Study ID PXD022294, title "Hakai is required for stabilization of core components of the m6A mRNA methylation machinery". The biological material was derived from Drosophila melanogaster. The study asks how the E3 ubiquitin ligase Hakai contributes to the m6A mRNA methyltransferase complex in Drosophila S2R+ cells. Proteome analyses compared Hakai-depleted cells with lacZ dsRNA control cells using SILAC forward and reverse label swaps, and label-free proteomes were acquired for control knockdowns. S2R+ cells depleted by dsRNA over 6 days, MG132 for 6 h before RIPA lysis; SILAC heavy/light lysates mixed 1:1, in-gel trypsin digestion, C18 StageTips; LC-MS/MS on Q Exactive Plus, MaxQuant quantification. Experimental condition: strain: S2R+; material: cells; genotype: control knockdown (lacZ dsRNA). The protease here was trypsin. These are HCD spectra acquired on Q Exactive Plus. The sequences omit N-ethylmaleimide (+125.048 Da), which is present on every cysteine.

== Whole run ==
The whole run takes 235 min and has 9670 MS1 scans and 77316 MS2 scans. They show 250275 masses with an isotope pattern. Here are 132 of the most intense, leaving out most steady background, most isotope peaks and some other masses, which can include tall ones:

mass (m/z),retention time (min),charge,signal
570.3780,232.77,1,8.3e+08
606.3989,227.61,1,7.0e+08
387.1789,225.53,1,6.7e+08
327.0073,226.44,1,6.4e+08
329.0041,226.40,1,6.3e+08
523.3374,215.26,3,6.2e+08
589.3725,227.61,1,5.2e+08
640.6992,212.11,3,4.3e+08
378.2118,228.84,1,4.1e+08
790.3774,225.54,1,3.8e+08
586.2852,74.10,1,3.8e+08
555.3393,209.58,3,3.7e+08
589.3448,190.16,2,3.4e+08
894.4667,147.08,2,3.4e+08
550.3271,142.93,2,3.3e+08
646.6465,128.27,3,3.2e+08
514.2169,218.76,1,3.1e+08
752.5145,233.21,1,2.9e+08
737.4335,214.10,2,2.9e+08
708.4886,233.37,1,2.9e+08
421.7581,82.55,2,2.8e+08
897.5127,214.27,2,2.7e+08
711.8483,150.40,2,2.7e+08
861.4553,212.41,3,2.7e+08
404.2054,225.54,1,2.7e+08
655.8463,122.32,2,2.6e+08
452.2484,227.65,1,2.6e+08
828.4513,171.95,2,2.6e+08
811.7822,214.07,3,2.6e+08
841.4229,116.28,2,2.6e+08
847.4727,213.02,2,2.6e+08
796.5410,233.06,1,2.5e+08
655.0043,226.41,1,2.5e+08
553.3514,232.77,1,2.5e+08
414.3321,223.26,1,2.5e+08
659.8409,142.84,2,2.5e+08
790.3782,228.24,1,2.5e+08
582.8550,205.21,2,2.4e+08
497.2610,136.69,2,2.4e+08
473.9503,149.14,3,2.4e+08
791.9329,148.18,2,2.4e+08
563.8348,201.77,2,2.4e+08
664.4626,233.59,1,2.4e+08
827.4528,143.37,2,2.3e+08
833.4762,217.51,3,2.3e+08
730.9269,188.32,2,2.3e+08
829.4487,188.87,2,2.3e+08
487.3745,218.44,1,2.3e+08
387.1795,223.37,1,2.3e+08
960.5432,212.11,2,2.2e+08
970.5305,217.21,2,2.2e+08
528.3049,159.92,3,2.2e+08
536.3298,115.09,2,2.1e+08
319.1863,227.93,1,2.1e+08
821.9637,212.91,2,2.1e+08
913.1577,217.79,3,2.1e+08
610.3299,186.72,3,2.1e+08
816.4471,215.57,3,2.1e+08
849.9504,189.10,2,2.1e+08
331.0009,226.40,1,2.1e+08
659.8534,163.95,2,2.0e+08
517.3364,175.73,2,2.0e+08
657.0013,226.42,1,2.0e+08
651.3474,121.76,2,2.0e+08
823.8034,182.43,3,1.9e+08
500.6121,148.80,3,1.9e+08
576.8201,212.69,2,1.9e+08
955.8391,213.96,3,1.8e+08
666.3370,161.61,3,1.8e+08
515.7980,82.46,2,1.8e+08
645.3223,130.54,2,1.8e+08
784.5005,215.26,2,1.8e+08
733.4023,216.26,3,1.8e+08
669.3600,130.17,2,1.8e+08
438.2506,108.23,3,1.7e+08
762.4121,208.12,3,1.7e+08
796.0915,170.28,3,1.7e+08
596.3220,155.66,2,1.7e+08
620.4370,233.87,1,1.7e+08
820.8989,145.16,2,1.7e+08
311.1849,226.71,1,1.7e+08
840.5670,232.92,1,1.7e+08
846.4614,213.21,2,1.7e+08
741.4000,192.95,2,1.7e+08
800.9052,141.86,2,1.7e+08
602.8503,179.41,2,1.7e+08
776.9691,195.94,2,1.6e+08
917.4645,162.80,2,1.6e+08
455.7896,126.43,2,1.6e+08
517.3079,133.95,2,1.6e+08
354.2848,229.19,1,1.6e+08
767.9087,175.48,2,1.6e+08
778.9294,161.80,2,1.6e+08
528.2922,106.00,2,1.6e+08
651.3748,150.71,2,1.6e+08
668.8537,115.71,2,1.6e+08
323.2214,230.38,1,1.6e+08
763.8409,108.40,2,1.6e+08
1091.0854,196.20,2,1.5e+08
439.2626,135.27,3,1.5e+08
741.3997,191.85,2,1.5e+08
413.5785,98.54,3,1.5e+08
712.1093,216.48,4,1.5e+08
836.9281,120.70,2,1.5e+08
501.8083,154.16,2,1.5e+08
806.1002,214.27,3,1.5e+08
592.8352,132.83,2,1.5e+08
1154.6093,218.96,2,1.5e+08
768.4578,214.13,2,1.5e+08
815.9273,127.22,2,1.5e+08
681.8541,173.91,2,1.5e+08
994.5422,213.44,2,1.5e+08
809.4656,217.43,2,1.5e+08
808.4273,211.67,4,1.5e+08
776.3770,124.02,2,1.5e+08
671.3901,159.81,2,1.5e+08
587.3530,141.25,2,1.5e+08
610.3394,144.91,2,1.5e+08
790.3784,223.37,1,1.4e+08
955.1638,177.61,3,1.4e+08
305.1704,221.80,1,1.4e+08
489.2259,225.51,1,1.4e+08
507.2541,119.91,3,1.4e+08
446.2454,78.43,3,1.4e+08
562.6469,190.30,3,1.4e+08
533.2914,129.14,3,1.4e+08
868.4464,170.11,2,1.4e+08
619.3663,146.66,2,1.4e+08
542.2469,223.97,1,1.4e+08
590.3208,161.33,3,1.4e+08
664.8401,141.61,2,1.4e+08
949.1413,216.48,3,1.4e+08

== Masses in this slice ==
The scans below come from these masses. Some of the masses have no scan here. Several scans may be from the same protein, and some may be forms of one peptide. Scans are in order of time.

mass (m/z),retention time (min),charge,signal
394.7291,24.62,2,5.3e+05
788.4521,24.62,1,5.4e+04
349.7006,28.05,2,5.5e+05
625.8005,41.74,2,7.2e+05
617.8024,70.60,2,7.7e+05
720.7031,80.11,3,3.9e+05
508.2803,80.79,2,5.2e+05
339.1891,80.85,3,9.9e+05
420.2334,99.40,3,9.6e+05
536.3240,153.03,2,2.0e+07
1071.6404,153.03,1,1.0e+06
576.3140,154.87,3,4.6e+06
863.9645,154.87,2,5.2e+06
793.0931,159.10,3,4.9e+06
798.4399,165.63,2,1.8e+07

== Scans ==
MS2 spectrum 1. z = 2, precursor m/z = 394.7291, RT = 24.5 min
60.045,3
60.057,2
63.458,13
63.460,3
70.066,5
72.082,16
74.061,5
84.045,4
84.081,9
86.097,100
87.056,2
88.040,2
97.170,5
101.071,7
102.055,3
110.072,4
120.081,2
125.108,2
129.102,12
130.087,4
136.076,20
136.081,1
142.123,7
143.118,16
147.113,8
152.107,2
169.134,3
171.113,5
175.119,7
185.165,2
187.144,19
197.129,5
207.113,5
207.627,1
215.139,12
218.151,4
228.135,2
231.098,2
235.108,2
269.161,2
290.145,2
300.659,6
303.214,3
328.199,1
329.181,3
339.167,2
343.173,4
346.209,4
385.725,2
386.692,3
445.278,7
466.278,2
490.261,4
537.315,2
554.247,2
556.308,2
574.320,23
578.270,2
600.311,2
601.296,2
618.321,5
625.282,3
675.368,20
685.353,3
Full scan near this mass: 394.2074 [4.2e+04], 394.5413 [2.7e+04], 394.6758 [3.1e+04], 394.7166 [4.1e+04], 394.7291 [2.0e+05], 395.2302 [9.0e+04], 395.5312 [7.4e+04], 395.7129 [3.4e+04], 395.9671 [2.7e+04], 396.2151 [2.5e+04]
Peptide candidates:
1. LTEVQAK (confident, 99%)
Source protein: Nucleosome-remodeling factor subunit NURF301 (E(bx), Q9W0T1)
Annotation:
60.045,3 "unassigned"
60.057,2 "unassigned"
63.458,13 "unassigned"
63.460,3 "unassigned"
70.066,5 "unassigned"
72.082,16 "imm V"
74.061,5 "imm T"
84.045,4 "imm E-H2O"
84.081,9 "imm K-NH3"
86.097,100 "imm L/I"
87.056,2 "unassigned"
88.040,2 "unassigned"
97.170,5 "unassigned"
101.071,7 "imm Q"
102.055,3 "imm E"
110.072,4 "unassigned"
120.081,2 "unassigned"
125.108,2 "unassigned"
129.102,12 "y1-H2O"
130.087,4 "y1-NH3"
136.076,20 "unassigned"
136.081,1 "unassigned"
142.123,7 "unassigned"
143.118,16 "unassigned"
147.113,8 "y1"
152.107,2 "unassigned"
169.134,3 "unassigned"
171.113,5 "unassigned"
175.119,7 "unassigned"
185.165,2 "unassigned"
187.144,19 "a2"
197.129,5 "b2-H2O"
207.113,5 "unassigned"
207.627,1 "unassigned"
215.139,12 "b2"
218.151,4 "y2"
228.135,2 "int(VQ)"
231.098,2 "int(TE)"
235.108,2 "unassigned"
269.161,2 "unassigned"
290.145,2 "unassigned"
300.659,6 "unassigned"
303.214,3 "unassigned"
328.199,1 "y3-H2O"
329.181,3 "y3-NH3"
339.167,2 "unassigned"
343.173,4 "unassigned"
346.209,4 "y3"
385.725,2 "precursor-H2O^2+"
386.692,3 "unassigned"
445.278,7 "y4"
466.278,2 "unassigned"
490.261,4 "unassigned"
537.315,2 "unassigned"
554.247,2 "unassigned"
556.308,2 "y5-H2O"
574.320,23 "y5"
578.270,2 "unassigned"
600.311,2 "unassigned"
601.296,2 "unassigned"
618.321,5 "unassigned"
625.282,3 "unassigned"
675.368,20 "y6"
685.353,3 "unassigned"

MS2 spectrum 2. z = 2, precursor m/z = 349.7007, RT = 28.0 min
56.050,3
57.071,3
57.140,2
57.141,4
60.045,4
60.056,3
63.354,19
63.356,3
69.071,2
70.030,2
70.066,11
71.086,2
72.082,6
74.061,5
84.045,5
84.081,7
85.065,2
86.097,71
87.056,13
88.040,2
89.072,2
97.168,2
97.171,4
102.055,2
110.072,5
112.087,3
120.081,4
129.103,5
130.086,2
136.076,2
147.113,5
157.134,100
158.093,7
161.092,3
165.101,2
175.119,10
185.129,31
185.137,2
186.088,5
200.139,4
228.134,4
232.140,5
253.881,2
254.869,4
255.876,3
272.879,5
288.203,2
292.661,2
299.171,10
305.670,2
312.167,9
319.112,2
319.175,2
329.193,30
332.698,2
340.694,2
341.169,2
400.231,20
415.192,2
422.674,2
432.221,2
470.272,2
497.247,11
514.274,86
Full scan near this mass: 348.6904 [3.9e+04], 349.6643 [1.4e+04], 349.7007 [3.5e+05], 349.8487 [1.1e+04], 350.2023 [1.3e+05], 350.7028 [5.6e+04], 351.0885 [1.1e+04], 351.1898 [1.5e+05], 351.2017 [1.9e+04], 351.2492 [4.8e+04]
Peptide candidates:
1. ALNAPGR (confident, 99%)
Source protein: Nucleosome-remodeling factor subunit NURF301 (E(bx), Q9W0T1)
Annotation:
56.050,3 "unassigned"
57.071,3 "unassigned"
57.140,2 "unassigned"
57.141,4 "unassigned"
60.045,4 "unassigned"
60.056,3 "unassigned"
63.354,19 "unassigned"
63.356,3 "unassigned"
69.071,2 "unassigned"
70.030,2 "unassigned"
70.066,11 "imm P"
71.086,2 "unassigned"
72.082,6 "unassigned"
74.061,5 "unassigned"
84.045,5 "unassigned"
84.081,7 "unassigned"
85.065,2 "unassigned"
86.097,71 "imm L/I"
87.056,13 "imm N"
88.040,2 "unassigned"
89.072,2 "unassigned"
97.168,2 "unassigned"
97.171,4 "unassigned"
102.055,2 "unassigned"
110.072,5 "unassigned"
112.087,3 "imm R-NH3"
120.081,4 "unassigned"
129.103,5 "unassigned"
130.086,2 "unassigned"
136.076,2 "unassigned"
147.113,5 "unassigned"
157.134,100 "a2"
158.093,7 "y1-NH3"
161.092,3 "unassigned"
165.101,2 "unassigned"
175.119,10 "y1"
185.129,31 "b2"
185.137,2 "unassigned"
186.088,5 "int(NA)"
200.139,4 "int(LN-CO)"
228.134,4 "int(LN)"
232.140,5 "y2"
253.881,2 "unassigned"
254.869,4 "unassigned"
255.876,3 "unassigned"
272.879,5 "unassigned"
288.203,2 "unassigned"
292.661,2 "unassigned"
299.171,10 "b3"
305.670,2 "y6-NH3^2+"
312.167,9 "y3-NH3"
319.112,2 "unassigned"
319.175,2 "unassigned"
329.193,30 "y3"
332.698,2 "unassigned"
340.694,2 "precursor-H2O^2+"
341.169,2 "unassigned"
400.231,20 "y4"
415.192,2 "unassigned"
422.674,2 "unassigned"
432.221,2 "unassigned"
470.272,2 "unassigned"
497.247,11 "y5-NH3"
514.274,86 "y5"

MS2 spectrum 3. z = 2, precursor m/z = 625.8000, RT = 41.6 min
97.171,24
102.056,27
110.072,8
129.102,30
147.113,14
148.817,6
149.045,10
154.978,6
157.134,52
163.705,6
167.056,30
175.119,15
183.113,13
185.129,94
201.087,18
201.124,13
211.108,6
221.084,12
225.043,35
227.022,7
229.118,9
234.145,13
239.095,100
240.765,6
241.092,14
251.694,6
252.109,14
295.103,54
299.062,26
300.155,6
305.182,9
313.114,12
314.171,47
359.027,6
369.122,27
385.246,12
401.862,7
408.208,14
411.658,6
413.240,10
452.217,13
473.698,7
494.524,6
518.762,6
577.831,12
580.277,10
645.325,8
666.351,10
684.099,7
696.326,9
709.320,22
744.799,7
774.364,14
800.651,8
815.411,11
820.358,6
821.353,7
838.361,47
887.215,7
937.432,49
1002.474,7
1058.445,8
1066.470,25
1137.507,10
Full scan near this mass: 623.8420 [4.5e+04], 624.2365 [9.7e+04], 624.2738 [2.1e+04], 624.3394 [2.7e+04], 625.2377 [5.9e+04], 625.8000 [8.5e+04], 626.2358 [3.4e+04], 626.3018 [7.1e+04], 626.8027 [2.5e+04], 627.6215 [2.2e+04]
Peptide candidates:
1. LAEVEEQM(+15.99)ASK (confident, 99%)
Source protein: Nucleosome-remodeling factor subunit NURF301 (E(bx), Q9W0T1)
Annotation:
97.171,24 "unassigned"
102.056,27 "imm E"
110.072,8 "unassigned"
129.102,30 "y1-H2O"
147.113,14 "y1"
148.817,6 "unassigned"
149.045,10 "unassigned"
154.978,6 "unassigned"
157.134,52 "a2"
163.705,6 "unassigned"
167.056,30 "unassigned"
175.119,15 "unassigned"
183.113,13 "unassigned"
185.129,94 "b2"
201.087,18 "unassigned"
201.124,13 "unassigned"
211.108,6 "unassigned"
221.084,12 "unassigned"
225.043,35 "unassigned"
227.022,7 "unassigned"
229.118,9 "unassigned"
234.145,13 "y2"
239.095,100 "unassigned"
240.765,6 "unassigned"
241.092,14 "unassigned"
251.694,6 "unassigned"
252.109,14 "unassigned"
295.103,54 "unassigned"
299.062,26 "unassigned"
300.155,6 "int(AEV)"
305.182,9 "y3"
313.114,12 "unassigned"
314.171,47 "b3"
359.027,6 "unassigned"
369.122,27 "unassigned"
385.246,12 "a4"
401.862,7 "unassigned"
408.208,14 "unassigned"
411.658,6 "unassigned"
413.240,10 "b4"
452.217,13 "y4"
473.698,7 "unassigned"
494.524,6 "unassigned"
518.762,6 "unassigned"
577.831,12 "unassigned"
580.277,10 "y5"
645.325,8 "y6-CH4SO"
666.351,10 "unassigned"
684.099,7 "unassigned"
696.326,9 "unassigned"
709.320,22 "y6"
744.799,7 "unassigned"
774.364,14 "y7-CH4SO"
800.651,8 "unassigned"
815.411,11 "unassigned"
820.358,6 "y7-H2O"
821.353,7 "unassigned"
838.361,47 "y7"
887.215,7 "unassigned"
937.432,49 "y8"
1002.474,7 "y9-CH4SO"
1058.445,8 "unassigned"
1066.470,25 "y9"
1137.507,10 "y10"

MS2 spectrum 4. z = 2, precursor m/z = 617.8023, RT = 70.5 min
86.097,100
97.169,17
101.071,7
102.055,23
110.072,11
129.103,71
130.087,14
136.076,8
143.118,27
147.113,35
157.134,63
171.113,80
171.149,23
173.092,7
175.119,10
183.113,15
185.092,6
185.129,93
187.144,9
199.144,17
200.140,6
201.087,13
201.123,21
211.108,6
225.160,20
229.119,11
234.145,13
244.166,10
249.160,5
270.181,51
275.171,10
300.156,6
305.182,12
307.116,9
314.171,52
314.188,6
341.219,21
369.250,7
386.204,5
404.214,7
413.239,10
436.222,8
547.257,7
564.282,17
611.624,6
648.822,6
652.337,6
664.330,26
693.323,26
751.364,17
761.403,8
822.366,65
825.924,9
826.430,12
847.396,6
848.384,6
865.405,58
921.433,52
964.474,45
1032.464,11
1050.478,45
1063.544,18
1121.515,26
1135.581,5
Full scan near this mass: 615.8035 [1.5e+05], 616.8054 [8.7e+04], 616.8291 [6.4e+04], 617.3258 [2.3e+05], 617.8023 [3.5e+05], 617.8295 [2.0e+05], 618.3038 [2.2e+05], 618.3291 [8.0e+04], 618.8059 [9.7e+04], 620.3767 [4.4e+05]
Against scan 3, the neutral mass is about 16.00 Da lighter. The peaks in common include that scan's b2, b3, b4, y1, y2 and y3. Shifted by that mass: scan 3's y4 to 436.222, y5 to 564.282, y6 to 693.323, y7 to 822.366, y8 to 921.433.
Peptide candidates:
1. LAEVEEQMASK (confident, 99%)
Source protein: Nucleosome-remodeling factor subunit NURF301 (E(bx), Q9W0T1)
Annotation:
86.097,100 "imm L/I"
97.169,17 "unassigned"
101.071,7 "imm Q"
102.055,23 "imm E"
110.072,11 "unassigned"
129.103,71 "y1-H2O"
130.087,14 "y1-NH3"
136.076,8 "unassigned"
143.118,27 "unassigned"
147.113,35 "y1"
157.134,63 "a2"
171.113,80 "unassigned"
171.149,23 "unassigned"
173.092,7 "int(AE-CO)"
175.119,10 "unassigned"
183.113,15 "unassigned"
185.092,6 "unassigned"
185.129,93 "b2"
187.144,9 "unassigned"
199.144,17 "unassigned"
200.140,6 "unassigned"
201.087,13 "int(AE)"
201.123,21 "int(EV-CO)"
211.108,6 "int(EV-H2O)"
225.160,20 "unassigned"
229.119,11 "int(EV)"
234.145,13 "y2"
244.166,10 "unassigned"
249.160,5 "unassigned"
270.181,51 "unassigned"
275.171,10 "unassigned"
300.156,6 "int(AEV)"
305.182,12 "y3"
307.116,9 "unassigned"
314.171,52 "b3"
314.188,6 "unassigned"
341.219,21 "unassigned"
369.250,7 "unassigned"
386.204,5 "unassigned"
404.214,7 "unassigned"
413.239,10 "b4"
436.222,8 "y4"
547.257,7 "y5-NH3"
564.282,17 "y5"
611.624,6 "unassigned"
648.822,6 "unassigned"
652.337,6 "unassigned"
664.330,26 "unassigned"
693.323,26 "y6"
751.364,17 "unassigned"
761.403,8 "unassigned"
822.366,65 "y7"
825.924,9 "unassigned"
826.430,12 "unassigned"
847.396,6 "unassigned"
848.384,6 "unassigned"
865.405,58 "unassigned"
921.433,52 "y8"
964.474,45 "unassigned"
1032.464,11 "y9-H2O"
1050.478,45 "y9"
1063.544,18 "unassigned"
1121.515,26 "y10"
1135.581,5 "unassigned"

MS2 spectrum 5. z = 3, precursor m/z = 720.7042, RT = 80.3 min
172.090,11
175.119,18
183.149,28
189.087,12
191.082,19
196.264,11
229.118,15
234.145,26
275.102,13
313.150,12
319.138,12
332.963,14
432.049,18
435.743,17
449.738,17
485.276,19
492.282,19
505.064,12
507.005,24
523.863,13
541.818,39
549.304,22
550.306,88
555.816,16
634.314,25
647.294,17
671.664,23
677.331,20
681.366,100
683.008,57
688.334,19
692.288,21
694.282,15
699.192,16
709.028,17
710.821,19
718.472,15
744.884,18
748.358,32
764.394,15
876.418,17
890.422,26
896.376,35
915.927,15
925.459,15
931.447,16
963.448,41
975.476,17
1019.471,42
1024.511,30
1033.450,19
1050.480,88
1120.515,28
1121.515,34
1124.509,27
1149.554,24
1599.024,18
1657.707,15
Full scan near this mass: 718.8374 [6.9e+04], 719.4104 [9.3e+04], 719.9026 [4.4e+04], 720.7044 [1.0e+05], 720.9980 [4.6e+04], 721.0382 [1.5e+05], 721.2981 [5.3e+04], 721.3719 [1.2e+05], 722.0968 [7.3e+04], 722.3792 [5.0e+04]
Peptide candidates:
1. IPSDM(+15.99)KPLLVSSQNNTANSK (confident, 99%)
Source protein: Nucleosome-remodeling factor subunit NURF301 (E(bx), Q9W0T1)
Annotation:
172.090,11 "unassigned"
175.119,18 "unassigned"
183.149,28 "a2"
189.087,12 "unassigned"
191.082,19 "unassigned"
196.264,11 "unassigned"
229.118,15 "unassigned"
234.145,26 "y2"
275.102,13 "unassigned"
313.150,12 "unassigned"
319.138,12 "unassigned"
332.963,14 "unassigned"
432.049,18 "unassigned"
435.743,17 "unassigned"
449.738,17 "b8^2+"
485.276,19 "unassigned"
492.282,19 "unassigned"
505.064,12 "unassigned"
507.005,24 "unassigned"
523.863,13 "unassigned"
541.818,39 "unassigned"
549.304,22 "unassigned"
550.306,88 "unassigned"
555.816,16 "b10^2+"
634.314,25 "y6"
647.294,17 "unassigned"
671.664,23 "unassigned"
677.331,20 "unassigned"
681.366,100 "unassigned"
683.008,57 "y19^3+"
688.334,19 "b6"
692.288,21 "unassigned"
694.282,15 "unassigned"
699.192,16 "unassigned"
709.028,17 "unassigned"
710.821,19 "unassigned"
718.472,15 "unassigned"
744.884,18 "unassigned"
748.358,32 "y7"
764.394,15 "unassigned"
876.418,17 "y8"
890.422,26 "unassigned"
896.376,35 "unassigned"
915.927,15 "unassigned"
925.459,15 "unassigned"
931.447,16 "unassigned"
963.448,41 "y9"
975.476,17 "y18^2+"
1019.471,42 "unassigned"
1024.511,30 "unassigned"
1033.450,19 "y10-NH3"
1050.480,88 "y10"
1120.515,28 "unassigned"
1121.515,34 "unassigned"
1124.509,27 "unassigned"
1149.554,24 "y11"
1599.024,18 "unassigned"
1657.707,15 "unassigned"

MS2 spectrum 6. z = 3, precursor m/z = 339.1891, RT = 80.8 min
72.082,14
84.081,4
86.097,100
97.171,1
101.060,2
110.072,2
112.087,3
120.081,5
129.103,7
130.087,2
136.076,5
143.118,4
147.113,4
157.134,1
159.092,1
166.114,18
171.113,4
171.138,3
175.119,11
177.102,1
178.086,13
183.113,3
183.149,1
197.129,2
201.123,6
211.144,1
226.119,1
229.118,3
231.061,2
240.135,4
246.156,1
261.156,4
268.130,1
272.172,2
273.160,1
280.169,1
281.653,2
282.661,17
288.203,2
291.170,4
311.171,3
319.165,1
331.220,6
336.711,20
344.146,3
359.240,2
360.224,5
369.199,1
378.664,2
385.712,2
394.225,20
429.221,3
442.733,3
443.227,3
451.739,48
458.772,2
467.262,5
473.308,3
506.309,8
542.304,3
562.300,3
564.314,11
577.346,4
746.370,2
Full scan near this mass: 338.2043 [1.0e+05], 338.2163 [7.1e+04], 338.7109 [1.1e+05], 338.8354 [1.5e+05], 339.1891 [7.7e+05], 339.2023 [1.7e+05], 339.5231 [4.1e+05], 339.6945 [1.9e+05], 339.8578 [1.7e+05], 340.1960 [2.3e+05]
Peptide candidates:
1. LDDLLDRR (confident, 99%)
Source protein: Nucleosome-remodeling factor subunit NURF301 (E(bx), Q9W0T1)
Annotation:
72.082,14 "unassigned"
84.081,4 "unassigned"
86.097,100 "imm L/I"
97.171,1 "unassigned"
101.060,2 "unassigned"
110.072,2 "unassigned"
112.087,3 "imm R-NH3"
120.081,5 "unassigned"
129.103,7 "unassigned"
130.087,2 "unassigned"
136.076,5 "unassigned"
143.118,4 "unassigned"
147.113,4 "unassigned"
157.134,1 "unassigned"
159.092,1 "unassigned"
166.114,18 "y2^2+"
171.113,4 "unassigned"
171.138,3 "unassigned"
175.119,11 "y1"
177.102,1 "unassigned"
178.086,13 "unassigned"
183.113,3 "unassigned"
183.149,1 "unassigned"
197.129,2 "unassigned"
201.123,6 "a2"
211.144,1 "unassigned"
226.119,1 "unassigned"
229.118,3 "b2"
231.061,2 "int(DD)"
240.135,4 "unassigned"
246.156,1 "unassigned"
261.156,4 "unassigned"
268.130,1 "unassigned"
272.172,2 "unassigned"
273.160,1 "unassigned"
280.169,1 "y4^2+"
281.653,2 "unassigned"
282.661,17 "unassigned"
288.203,2 "unassigned"
291.170,4 "unassigned"
311.171,3 "unassigned"
319.165,1 "unassigned"
331.220,6 "y2"
336.711,20 "y5^2+"
344.146,3 "b3"
359.240,2 "unassigned"
360.224,5 "unassigned"
369.199,1 "unassigned"
378.664,2 "unassigned"
385.712,2 "y6-NH3^2+"
394.225,20 "y6^2+"
429.221,3 "y3-NH3"
442.733,3 "y7-H2O^2+"
443.227,3 "y7-NH3^2+"
451.739,48 "y7^2+"
458.772,2 "unassigned"
467.262,5 "unassigned"
473.308,3 "unassigned"
506.309,8 "unassigned"
542.304,3 "y4-NH3"
562.300,3 "unassigned"
564.314,11 "unassigned"
577.346,4 "unassigned"
746.370,2 "unassigned"

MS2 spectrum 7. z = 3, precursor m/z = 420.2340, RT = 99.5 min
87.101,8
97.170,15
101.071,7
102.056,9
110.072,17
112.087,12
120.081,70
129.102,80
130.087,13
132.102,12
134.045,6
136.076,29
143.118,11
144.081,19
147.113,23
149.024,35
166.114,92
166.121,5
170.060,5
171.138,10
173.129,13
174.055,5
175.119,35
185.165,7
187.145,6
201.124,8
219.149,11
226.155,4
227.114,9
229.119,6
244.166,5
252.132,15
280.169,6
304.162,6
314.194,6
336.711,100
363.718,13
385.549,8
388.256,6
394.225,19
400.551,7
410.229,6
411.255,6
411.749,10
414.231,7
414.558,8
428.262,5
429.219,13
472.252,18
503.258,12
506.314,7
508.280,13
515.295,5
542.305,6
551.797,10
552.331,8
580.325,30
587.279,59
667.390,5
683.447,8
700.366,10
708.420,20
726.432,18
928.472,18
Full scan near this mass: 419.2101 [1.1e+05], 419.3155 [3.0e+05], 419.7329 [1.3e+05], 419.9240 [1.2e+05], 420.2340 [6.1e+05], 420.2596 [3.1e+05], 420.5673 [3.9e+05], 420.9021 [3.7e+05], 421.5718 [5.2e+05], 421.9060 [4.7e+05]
Compared with scan 6, this peptide measures about 243.13 Da heavier. The peaks in common include that scan's y1, y2^2+, y4^2+, y5^2+ and y6^2+. Shifted by that mass: that scan's b2 to 472.252 (b4 here), b3 to 587.279 (b5 here).
Peptide candidates:
1. SRLDDLLDRR (confident, 99%)
Source protein: Nucleosome-remodeling factor subunit NURF301 (E(bx), Q9W0T1)
Annotation:
87.101,8 "unassigned"
97.170,15 "unassigned"
101.071,7 "unassigned"
102.056,9 "unassigned"
110.072,17 "unassigned"
112.087,12 "imm R-NH3"
120.081,70 "unassigned"
129.102,80 "unassigned"
130.087,13 "unassigned"
132.102,12 "unassigned"
134.045,6 "unassigned"
136.076,29 "unassigned"
143.118,11 "unassigned"
144.081,19 "unassigned"
147.113,23 "unassigned"
149.024,35 "unassigned"
166.114,92 "y2^2+"
166.121,5 "unassigned"
170.060,5 "unassigned"
171.138,10 "unassigned"
173.129,13 "unassigned"
174.055,5 "unassigned"
175.119,35 "y1"
185.165,7 "unassigned"
187.145,6 "unassigned"
201.124,8 "unassigned"
219.149,11 "unassigned"
226.155,4 "unassigned"
227.114,9 "b2-NH3"
229.119,6 "unassigned"
244.166,5 "unassigned"
252.132,15 "unassigned"
280.169,6 "y4^2+"
304.162,6 "unassigned"
314.194,6 "y2-NH3"
336.711,100 "y5^2+"
363.718,13 "unassigned"
385.549,8 "unassigned"
388.256,6 "unassigned"
394.225,19 "y6^2+"
400.551,7 "unassigned"
410.229,6 "unassigned"
411.255,6 "unassigned"
411.749,10 "unassigned"
414.231,7 "precursor-H2O^3+"
414.558,8 "precursor-NH3^3+"
428.262,5 "unassigned"
429.219,13 "y3-NH3"
472.252,18 "b4"
503.258,12 "unassigned"
506.314,7 "unassigned"
508.280,13 "y8^2+"
515.295,5 "unassigned"
542.305,6 "y4-NH3"
551.797,10 "unassigned"
552.331,8 "unassigned"
580.325,30 "unassigned"
587.279,59 "b5"
667.390,5 "unassigned"
683.447,8 "unassigned"
700.366,10 "b6"
708.420,20 "unassigned"
726.432,18 "unassigned"
928.472,18 "b8"

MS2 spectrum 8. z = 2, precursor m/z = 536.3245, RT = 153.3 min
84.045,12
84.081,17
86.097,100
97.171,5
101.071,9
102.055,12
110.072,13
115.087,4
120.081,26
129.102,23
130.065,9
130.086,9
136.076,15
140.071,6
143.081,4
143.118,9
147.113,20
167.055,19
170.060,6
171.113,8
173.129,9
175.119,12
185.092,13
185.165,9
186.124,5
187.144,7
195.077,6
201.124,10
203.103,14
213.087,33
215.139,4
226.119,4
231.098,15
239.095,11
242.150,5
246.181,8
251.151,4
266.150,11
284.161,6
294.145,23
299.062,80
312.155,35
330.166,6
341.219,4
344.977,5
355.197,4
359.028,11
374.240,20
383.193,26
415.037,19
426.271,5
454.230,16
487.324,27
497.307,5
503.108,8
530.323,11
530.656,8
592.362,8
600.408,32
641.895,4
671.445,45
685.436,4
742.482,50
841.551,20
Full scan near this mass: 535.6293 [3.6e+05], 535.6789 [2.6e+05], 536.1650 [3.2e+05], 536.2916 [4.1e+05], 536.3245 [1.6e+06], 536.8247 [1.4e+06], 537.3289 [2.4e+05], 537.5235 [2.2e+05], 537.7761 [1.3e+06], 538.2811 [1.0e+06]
Peptide candidates:
1. ETVAAILGAVK (confident, 99%)
Source protein: Nucleosome-remodeling factor subunit NURF301 (E(bx), Q9W0T1)
Annotation:
84.045,12 "imm E-H2O"
84.081,17 "imm K-NH3"
86.097,100 "imm L/I"
97.171,5 "unassigned"
101.071,9 "unassigned"
102.055,12 "a1"
110.072,13 "unassigned"
115.087,4 "int(AA-CO)"
120.081,26 "unassigned"
129.102,23 "y1-H2O"
130.065,9 "unassigned"
130.086,9 "y1-NH3"
136.076,15 "unassigned"
140.071,6 "unassigned"
143.081,4 "int(AA)"
143.118,9 "int(VA-CO)"
147.113,20 "y1"
167.055,19 "unassigned"
170.060,6 "unassigned"
171.113,8 "int(VA)"
173.129,9 "int(TV-CO)"
175.119,12 "unassigned"
185.092,13 "unassigned"
185.165,9 "unassigned"
186.124,5 "unassigned"
187.144,7 "unassigned"
195.077,6 "unassigned"
201.124,10 "int(TV)"
203.103,14 "a2"
213.087,33 "b2-H2O"
215.139,4 "unassigned"
226.119,4 "unassigned"
231.098,15 "b2"
239.095,11 "unassigned"
242.150,5 "int(VAA)"
246.181,8 "y2"
251.151,4 "unassigned"
266.150,11 "unassigned"
284.161,6 "unassigned"
294.145,23 "unassigned"
299.062,80 "unassigned"
312.155,35 "b3-H2O"
330.166,6 "b3"
341.219,4 "int(LGAV)"
344.977,5 "unassigned"
355.197,4 "unassigned"
359.028,11 "unassigned"
374.240,20 "y4"
383.193,26 "b4-H2O"
415.037,19 "unassigned"
426.271,5 "unassigned"
454.230,16 "b5-H2O"
487.324,27 "y5"
497.307,5 "unassigned"
503.108,8 "unassigned"
530.323,11 "unassigned"
530.656,8 "unassigned"
592.362,8 "unassigned"
600.408,32 "y6"
641.895,4 "unassigned"
671.445,45 "y7"
685.436,4 "unassigned"
742.482,50 "y8"
841.551,20 "y9"

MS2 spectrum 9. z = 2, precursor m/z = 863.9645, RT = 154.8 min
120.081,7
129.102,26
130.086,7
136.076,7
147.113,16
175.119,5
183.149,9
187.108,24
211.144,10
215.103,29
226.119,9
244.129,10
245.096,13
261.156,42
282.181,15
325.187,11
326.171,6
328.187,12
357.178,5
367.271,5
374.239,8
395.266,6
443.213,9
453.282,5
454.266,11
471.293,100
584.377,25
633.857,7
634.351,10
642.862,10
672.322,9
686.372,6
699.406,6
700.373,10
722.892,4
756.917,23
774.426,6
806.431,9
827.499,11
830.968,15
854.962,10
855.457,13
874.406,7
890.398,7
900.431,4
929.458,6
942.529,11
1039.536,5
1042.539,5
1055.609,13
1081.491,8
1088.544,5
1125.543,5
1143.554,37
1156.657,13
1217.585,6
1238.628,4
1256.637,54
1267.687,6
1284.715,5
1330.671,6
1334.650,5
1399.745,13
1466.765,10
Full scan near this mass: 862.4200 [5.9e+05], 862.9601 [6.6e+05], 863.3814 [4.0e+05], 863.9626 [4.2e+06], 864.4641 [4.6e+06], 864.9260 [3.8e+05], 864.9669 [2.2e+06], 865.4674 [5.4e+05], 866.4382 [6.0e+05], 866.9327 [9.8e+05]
Peptide candidates:
1. DVLDQTLDKDIPLNK (confident, 99%)
Source protein: Nucleosome-remodeling factor subunit NURF301 (E(bx), Q9W0T1)
Annotation:
120.081,7 "unassigned"
129.102,26 "y1-H2O"
130.086,7 "y1-NH3"
136.076,7 "unassigned"
147.113,16 "y1"
175.119,5 "unassigned"
183.149,9 "unassigned"
187.108,24 "a2"
211.144,10 "unassigned"
215.103,29 "b2"
226.119,9 "unassigned"
244.129,10 "y2-NH3"
245.096,13 "unassigned"
261.156,42 "y2"
282.181,15 "unassigned"
325.187,11 "int(PLN)"
326.171,6 "int(DIP)"
328.187,12 "b3"
357.178,5 "int(LDQ)"
367.271,5 "unassigned"
374.239,8 "y3"
395.266,6 "unassigned"
443.213,9 "b4"
453.282,5 "y4-H2O"
454.266,11 "y4-NH3"
471.293,100 "y4"
584.377,25 "y5"
633.857,7 "y11-H2O^2+"
634.351,10 "y11-NH3^2+"
642.862,10 "y11^2+"
672.322,9 "b6"
686.372,6 "unassigned"
699.406,6 "y6"
700.373,10 "y12^2+"
722.892,4 "unassigned"
756.917,23 "y13^2+"
774.426,6 "unassigned"
806.431,9 "unassigned"
827.499,11 "y7"
830.968,15 "unassigned"
854.962,10 "precursor-H2O^2+"
855.457,13 "precursor-NH3^2+"
874.406,7 "unassigned"
890.398,7 "unassigned"
900.431,4 "b8"
929.458,6 "unassigned"
942.529,11 "y8"
1039.536,5 "unassigned"
1042.539,5 "unassigned"
1055.609,13 "y9"
1081.491,8 "unassigned"
1088.544,5 "unassigned"
1125.543,5 "b10-H2O"
1143.554,37 "b10"
1156.657,13 "y10"
1217.585,6 "unassigned"
1238.628,4 "b11-H2O"
1256.637,54 "b11"
1267.687,6 "y11-NH3"
1284.715,5 "y11"
1330.671,6 "unassigned"
1334.650,5 "unassigned"
1399.745,13 "y12"
1466.765,10 "b13"
Likely co-fragmented peptide: IPALLETIHESM(+15.99)LNK, 2+, precursor 862.97. Ions: b2 211.144, b3 282.181, b4 395.266, y7 874.406, y9 1088.544, y10 1217.585, y11 1330.671

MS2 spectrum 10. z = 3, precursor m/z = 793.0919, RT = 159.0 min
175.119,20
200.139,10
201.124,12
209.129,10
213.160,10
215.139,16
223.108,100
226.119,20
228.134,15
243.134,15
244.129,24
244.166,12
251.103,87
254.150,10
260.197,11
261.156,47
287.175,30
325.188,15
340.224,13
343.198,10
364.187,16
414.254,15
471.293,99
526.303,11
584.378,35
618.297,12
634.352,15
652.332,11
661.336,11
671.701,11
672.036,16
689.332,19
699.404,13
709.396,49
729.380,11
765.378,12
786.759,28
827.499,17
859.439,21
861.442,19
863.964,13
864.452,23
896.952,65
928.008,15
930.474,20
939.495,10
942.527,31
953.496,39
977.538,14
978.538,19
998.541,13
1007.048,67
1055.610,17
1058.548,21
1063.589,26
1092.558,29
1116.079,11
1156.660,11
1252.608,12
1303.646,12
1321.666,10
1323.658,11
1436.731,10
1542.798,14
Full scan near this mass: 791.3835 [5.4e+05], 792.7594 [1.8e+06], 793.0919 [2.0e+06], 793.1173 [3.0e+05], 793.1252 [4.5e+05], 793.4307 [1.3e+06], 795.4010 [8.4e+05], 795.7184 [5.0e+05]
Peptide candidates:
1. SYIGTKDVLDQTLDKDIPLNK with an M+1 precursor (confident, 99%)
Source protein: Nucleosome-remodeling factor subunit NURF301 (E(bx), Q9W0T1)
Annotation:
175.119,20 "unassigned"
200.139,10 "int(LN-CO)"
201.124,12 "unassigned"
209.129,10 "unassigned"
213.160,10 "int(VL)"
215.139,16 "int(TL)"
223.108,100 "a2"
226.119,20 "unassigned"
228.134,15 "int(LN)"
243.134,15 "unassigned"
244.129,24 "y2-NH3"
244.166,12 "unassigned"
251.103,87 "b2"
254.150,10 "unassigned"
260.197,11 "unassigned"
261.156,47 "y2"
287.175,30 "unassigned"
325.188,15 "int(PLN)"
340.224,13 "unassigned"
343.198,10 "int(KDV)"
364.187,16 "b3"
414.254,15 "y7^2+"
471.293,99 "y4"
526.303,11 "unassigned"
584.378,35 "y5"
618.297,12 "unassigned"
634.352,15 "y11-NH3^2+"
652.332,11 "b12-H2O^2+"
661.336,11 "b12^2+"
671.701,11 "y18^3+"
672.036,16 "y18^3+ 13C"
689.332,19 "unassigned"
699.404,13 "y6"
709.396,49 "y19^3+"
729.380,11 "unassigned"
765.378,12 "b7"
786.759,28 "precursor-H2O^3+"
827.499,17 "y7"
859.439,21 "unassigned"
861.442,19 "unassigned"
863.964,13 "y15^2+"
864.452,23 "b8"
896.952,65 "b16^2+"
928.008,15 "y16^2+"
930.474,20 "unassigned"
939.495,10 "unassigned"
942.527,31 "y8"
953.496,39 "b17^2+"
977.538,14 "b9"
978.538,19 "y17^2+"
998.541,13 "y18-NH3^2+"
1007.048,67 "y18^2+"
1055.610,17 "y9"
1058.548,21 "unassigned"
1063.589,26 "y19^2+"
1092.558,29 "b10"
1116.079,11 "unassigned"
1156.660,11 "y10"
1252.608,12 "unassigned"
1303.646,12 "b12-H2O"
1321.666,10 "b12"
1323.658,11 "unassigned"
1436.731,10 "unassigned"
1542.798,14 "unassigned"

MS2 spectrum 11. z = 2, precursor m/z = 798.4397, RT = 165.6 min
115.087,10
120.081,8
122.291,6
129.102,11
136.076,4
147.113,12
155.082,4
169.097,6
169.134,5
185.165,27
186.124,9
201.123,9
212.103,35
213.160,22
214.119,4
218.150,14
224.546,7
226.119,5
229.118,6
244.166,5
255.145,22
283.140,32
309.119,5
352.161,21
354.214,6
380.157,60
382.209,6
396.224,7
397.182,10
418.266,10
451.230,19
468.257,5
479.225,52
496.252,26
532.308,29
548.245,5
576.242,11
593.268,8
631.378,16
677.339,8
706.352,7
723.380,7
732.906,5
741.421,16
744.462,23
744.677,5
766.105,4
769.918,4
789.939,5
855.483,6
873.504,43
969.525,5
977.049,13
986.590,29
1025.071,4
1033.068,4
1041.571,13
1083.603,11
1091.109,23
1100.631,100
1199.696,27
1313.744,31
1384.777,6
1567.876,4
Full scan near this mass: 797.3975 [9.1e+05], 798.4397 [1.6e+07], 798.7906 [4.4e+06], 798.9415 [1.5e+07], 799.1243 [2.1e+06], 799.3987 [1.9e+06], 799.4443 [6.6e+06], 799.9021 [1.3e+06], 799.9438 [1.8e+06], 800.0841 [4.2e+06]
Peptide candidates:
1. GGPANVNLELVNSLAK (confident, 99%)
Source protein: Nucleosome-remodeling factor subunit NURF301 (E(bx), Q9W0T1)
Annotation:
115.087,10 "unassigned"
120.081,8 "unassigned"
122.291,6 "unassigned"
129.102,11 "y1-H2O"
136.076,4 "unassigned"
147.113,12 "y1"
155.082,4 "int(GP)"
169.097,6 "int(PA)"
169.134,5 "unassigned"
185.165,27 "int(LV-CO)"
186.124,9 "int(NV-CO)"
201.123,9 "y2-NH3"
212.103,35 "b3"
213.160,22 "int(LV)"
214.119,4 "int(NV)"
218.150,14 "y2"
224.546,7 "unassigned"
226.119,5 "int(GPA)"
229.118,6 "unassigned"
244.166,5 "unassigned"
255.145,22 "a4"
283.140,32 "b4"
309.119,5 "unassigned"
352.161,21 "unassigned"
354.214,6 "unassigned"
380.157,60 "b5-NH3"
382.209,6 "int(PANV)"
396.224,7 "unassigned"
397.182,10 "b5"
418.266,10 "y4"
451.230,19 "unassigned"
468.257,5 "a6"
479.225,52 "b6-NH3"
496.252,26 "b6"
532.308,29 "y5"
548.245,5 "unassigned"
576.242,11 "unassigned"
593.268,8 "b7-NH3"
631.378,16 "y6"
677.339,8 "unassigned"
706.352,7 "b8-NH3"
723.380,7 "b8"
732.906,5 "y14-NH3^2+"
741.421,16 "y14^2+"
744.462,23 "y7"
744.677,5 "unassigned"
766.105,4 "unassigned"
769.918,4 "unassigned"
789.939,5 "unassigned"
855.483,6 "unassigned"
873.504,43 "y8"
969.525,5 "unassigned"
977.049,13 "unassigned"
986.590,29 "y9"
1025.071,4 "unassigned"
1033.068,4 "unassigned"
1041.571,13 "unassigned"
1083.603,11 "y10-NH3"
1091.109,23 "unassigned"
1100.631,100 "y10"
1199.696,27 "y11"
1313.744,31 "y12"
1384.777,6 "y13"
1567.876,4 "unassigned"

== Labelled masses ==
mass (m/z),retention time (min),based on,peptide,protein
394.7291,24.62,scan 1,LTEVQAK,E(bx)
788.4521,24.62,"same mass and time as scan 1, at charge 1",LTEVQAK,E(bx)
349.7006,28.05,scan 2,ALNAPGR,E(bx)
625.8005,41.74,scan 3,LAEVEEQM(+15.99)ASK,E(bx)
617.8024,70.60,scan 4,LAEVEEQMASK,E(bx)
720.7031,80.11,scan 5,IPSDM(+15.99)KPLLVSSQNNTANSK,E(bx)
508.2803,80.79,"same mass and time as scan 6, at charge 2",LDDLLDRR,E(bx)
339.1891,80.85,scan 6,LDDLLDRR,E(bx)
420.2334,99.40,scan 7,SRLDDLLDRR,E(bx)
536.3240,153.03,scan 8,ETVAAILGAVK,E(bx)
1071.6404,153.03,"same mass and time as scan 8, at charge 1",ETVAAILGAVK,E(bx)
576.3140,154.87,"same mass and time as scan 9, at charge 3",DVLDQTLDKDIPLNK,E(bx)
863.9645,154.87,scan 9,DVLDQTLDKDIPLNK,E(bx)
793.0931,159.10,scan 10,SYIGTKDVLDQTLDKDIPLNK with an M+1 precursor,E(bx)
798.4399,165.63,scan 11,GGPANVNLELVNSLAK,E(bx)

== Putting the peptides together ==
- Scans 1, 2, 3, 4, 5, 6, 7, 8, 9, 10 and 11: 10 peptides of Nucleosome-remodeling factor subunit NURF301 (E(bx), Q9W0T1). These scans cover residues 842-848, 858-867, 870-900, 911-933, 1005-1015 and 1162-1182 of its 2669 residues.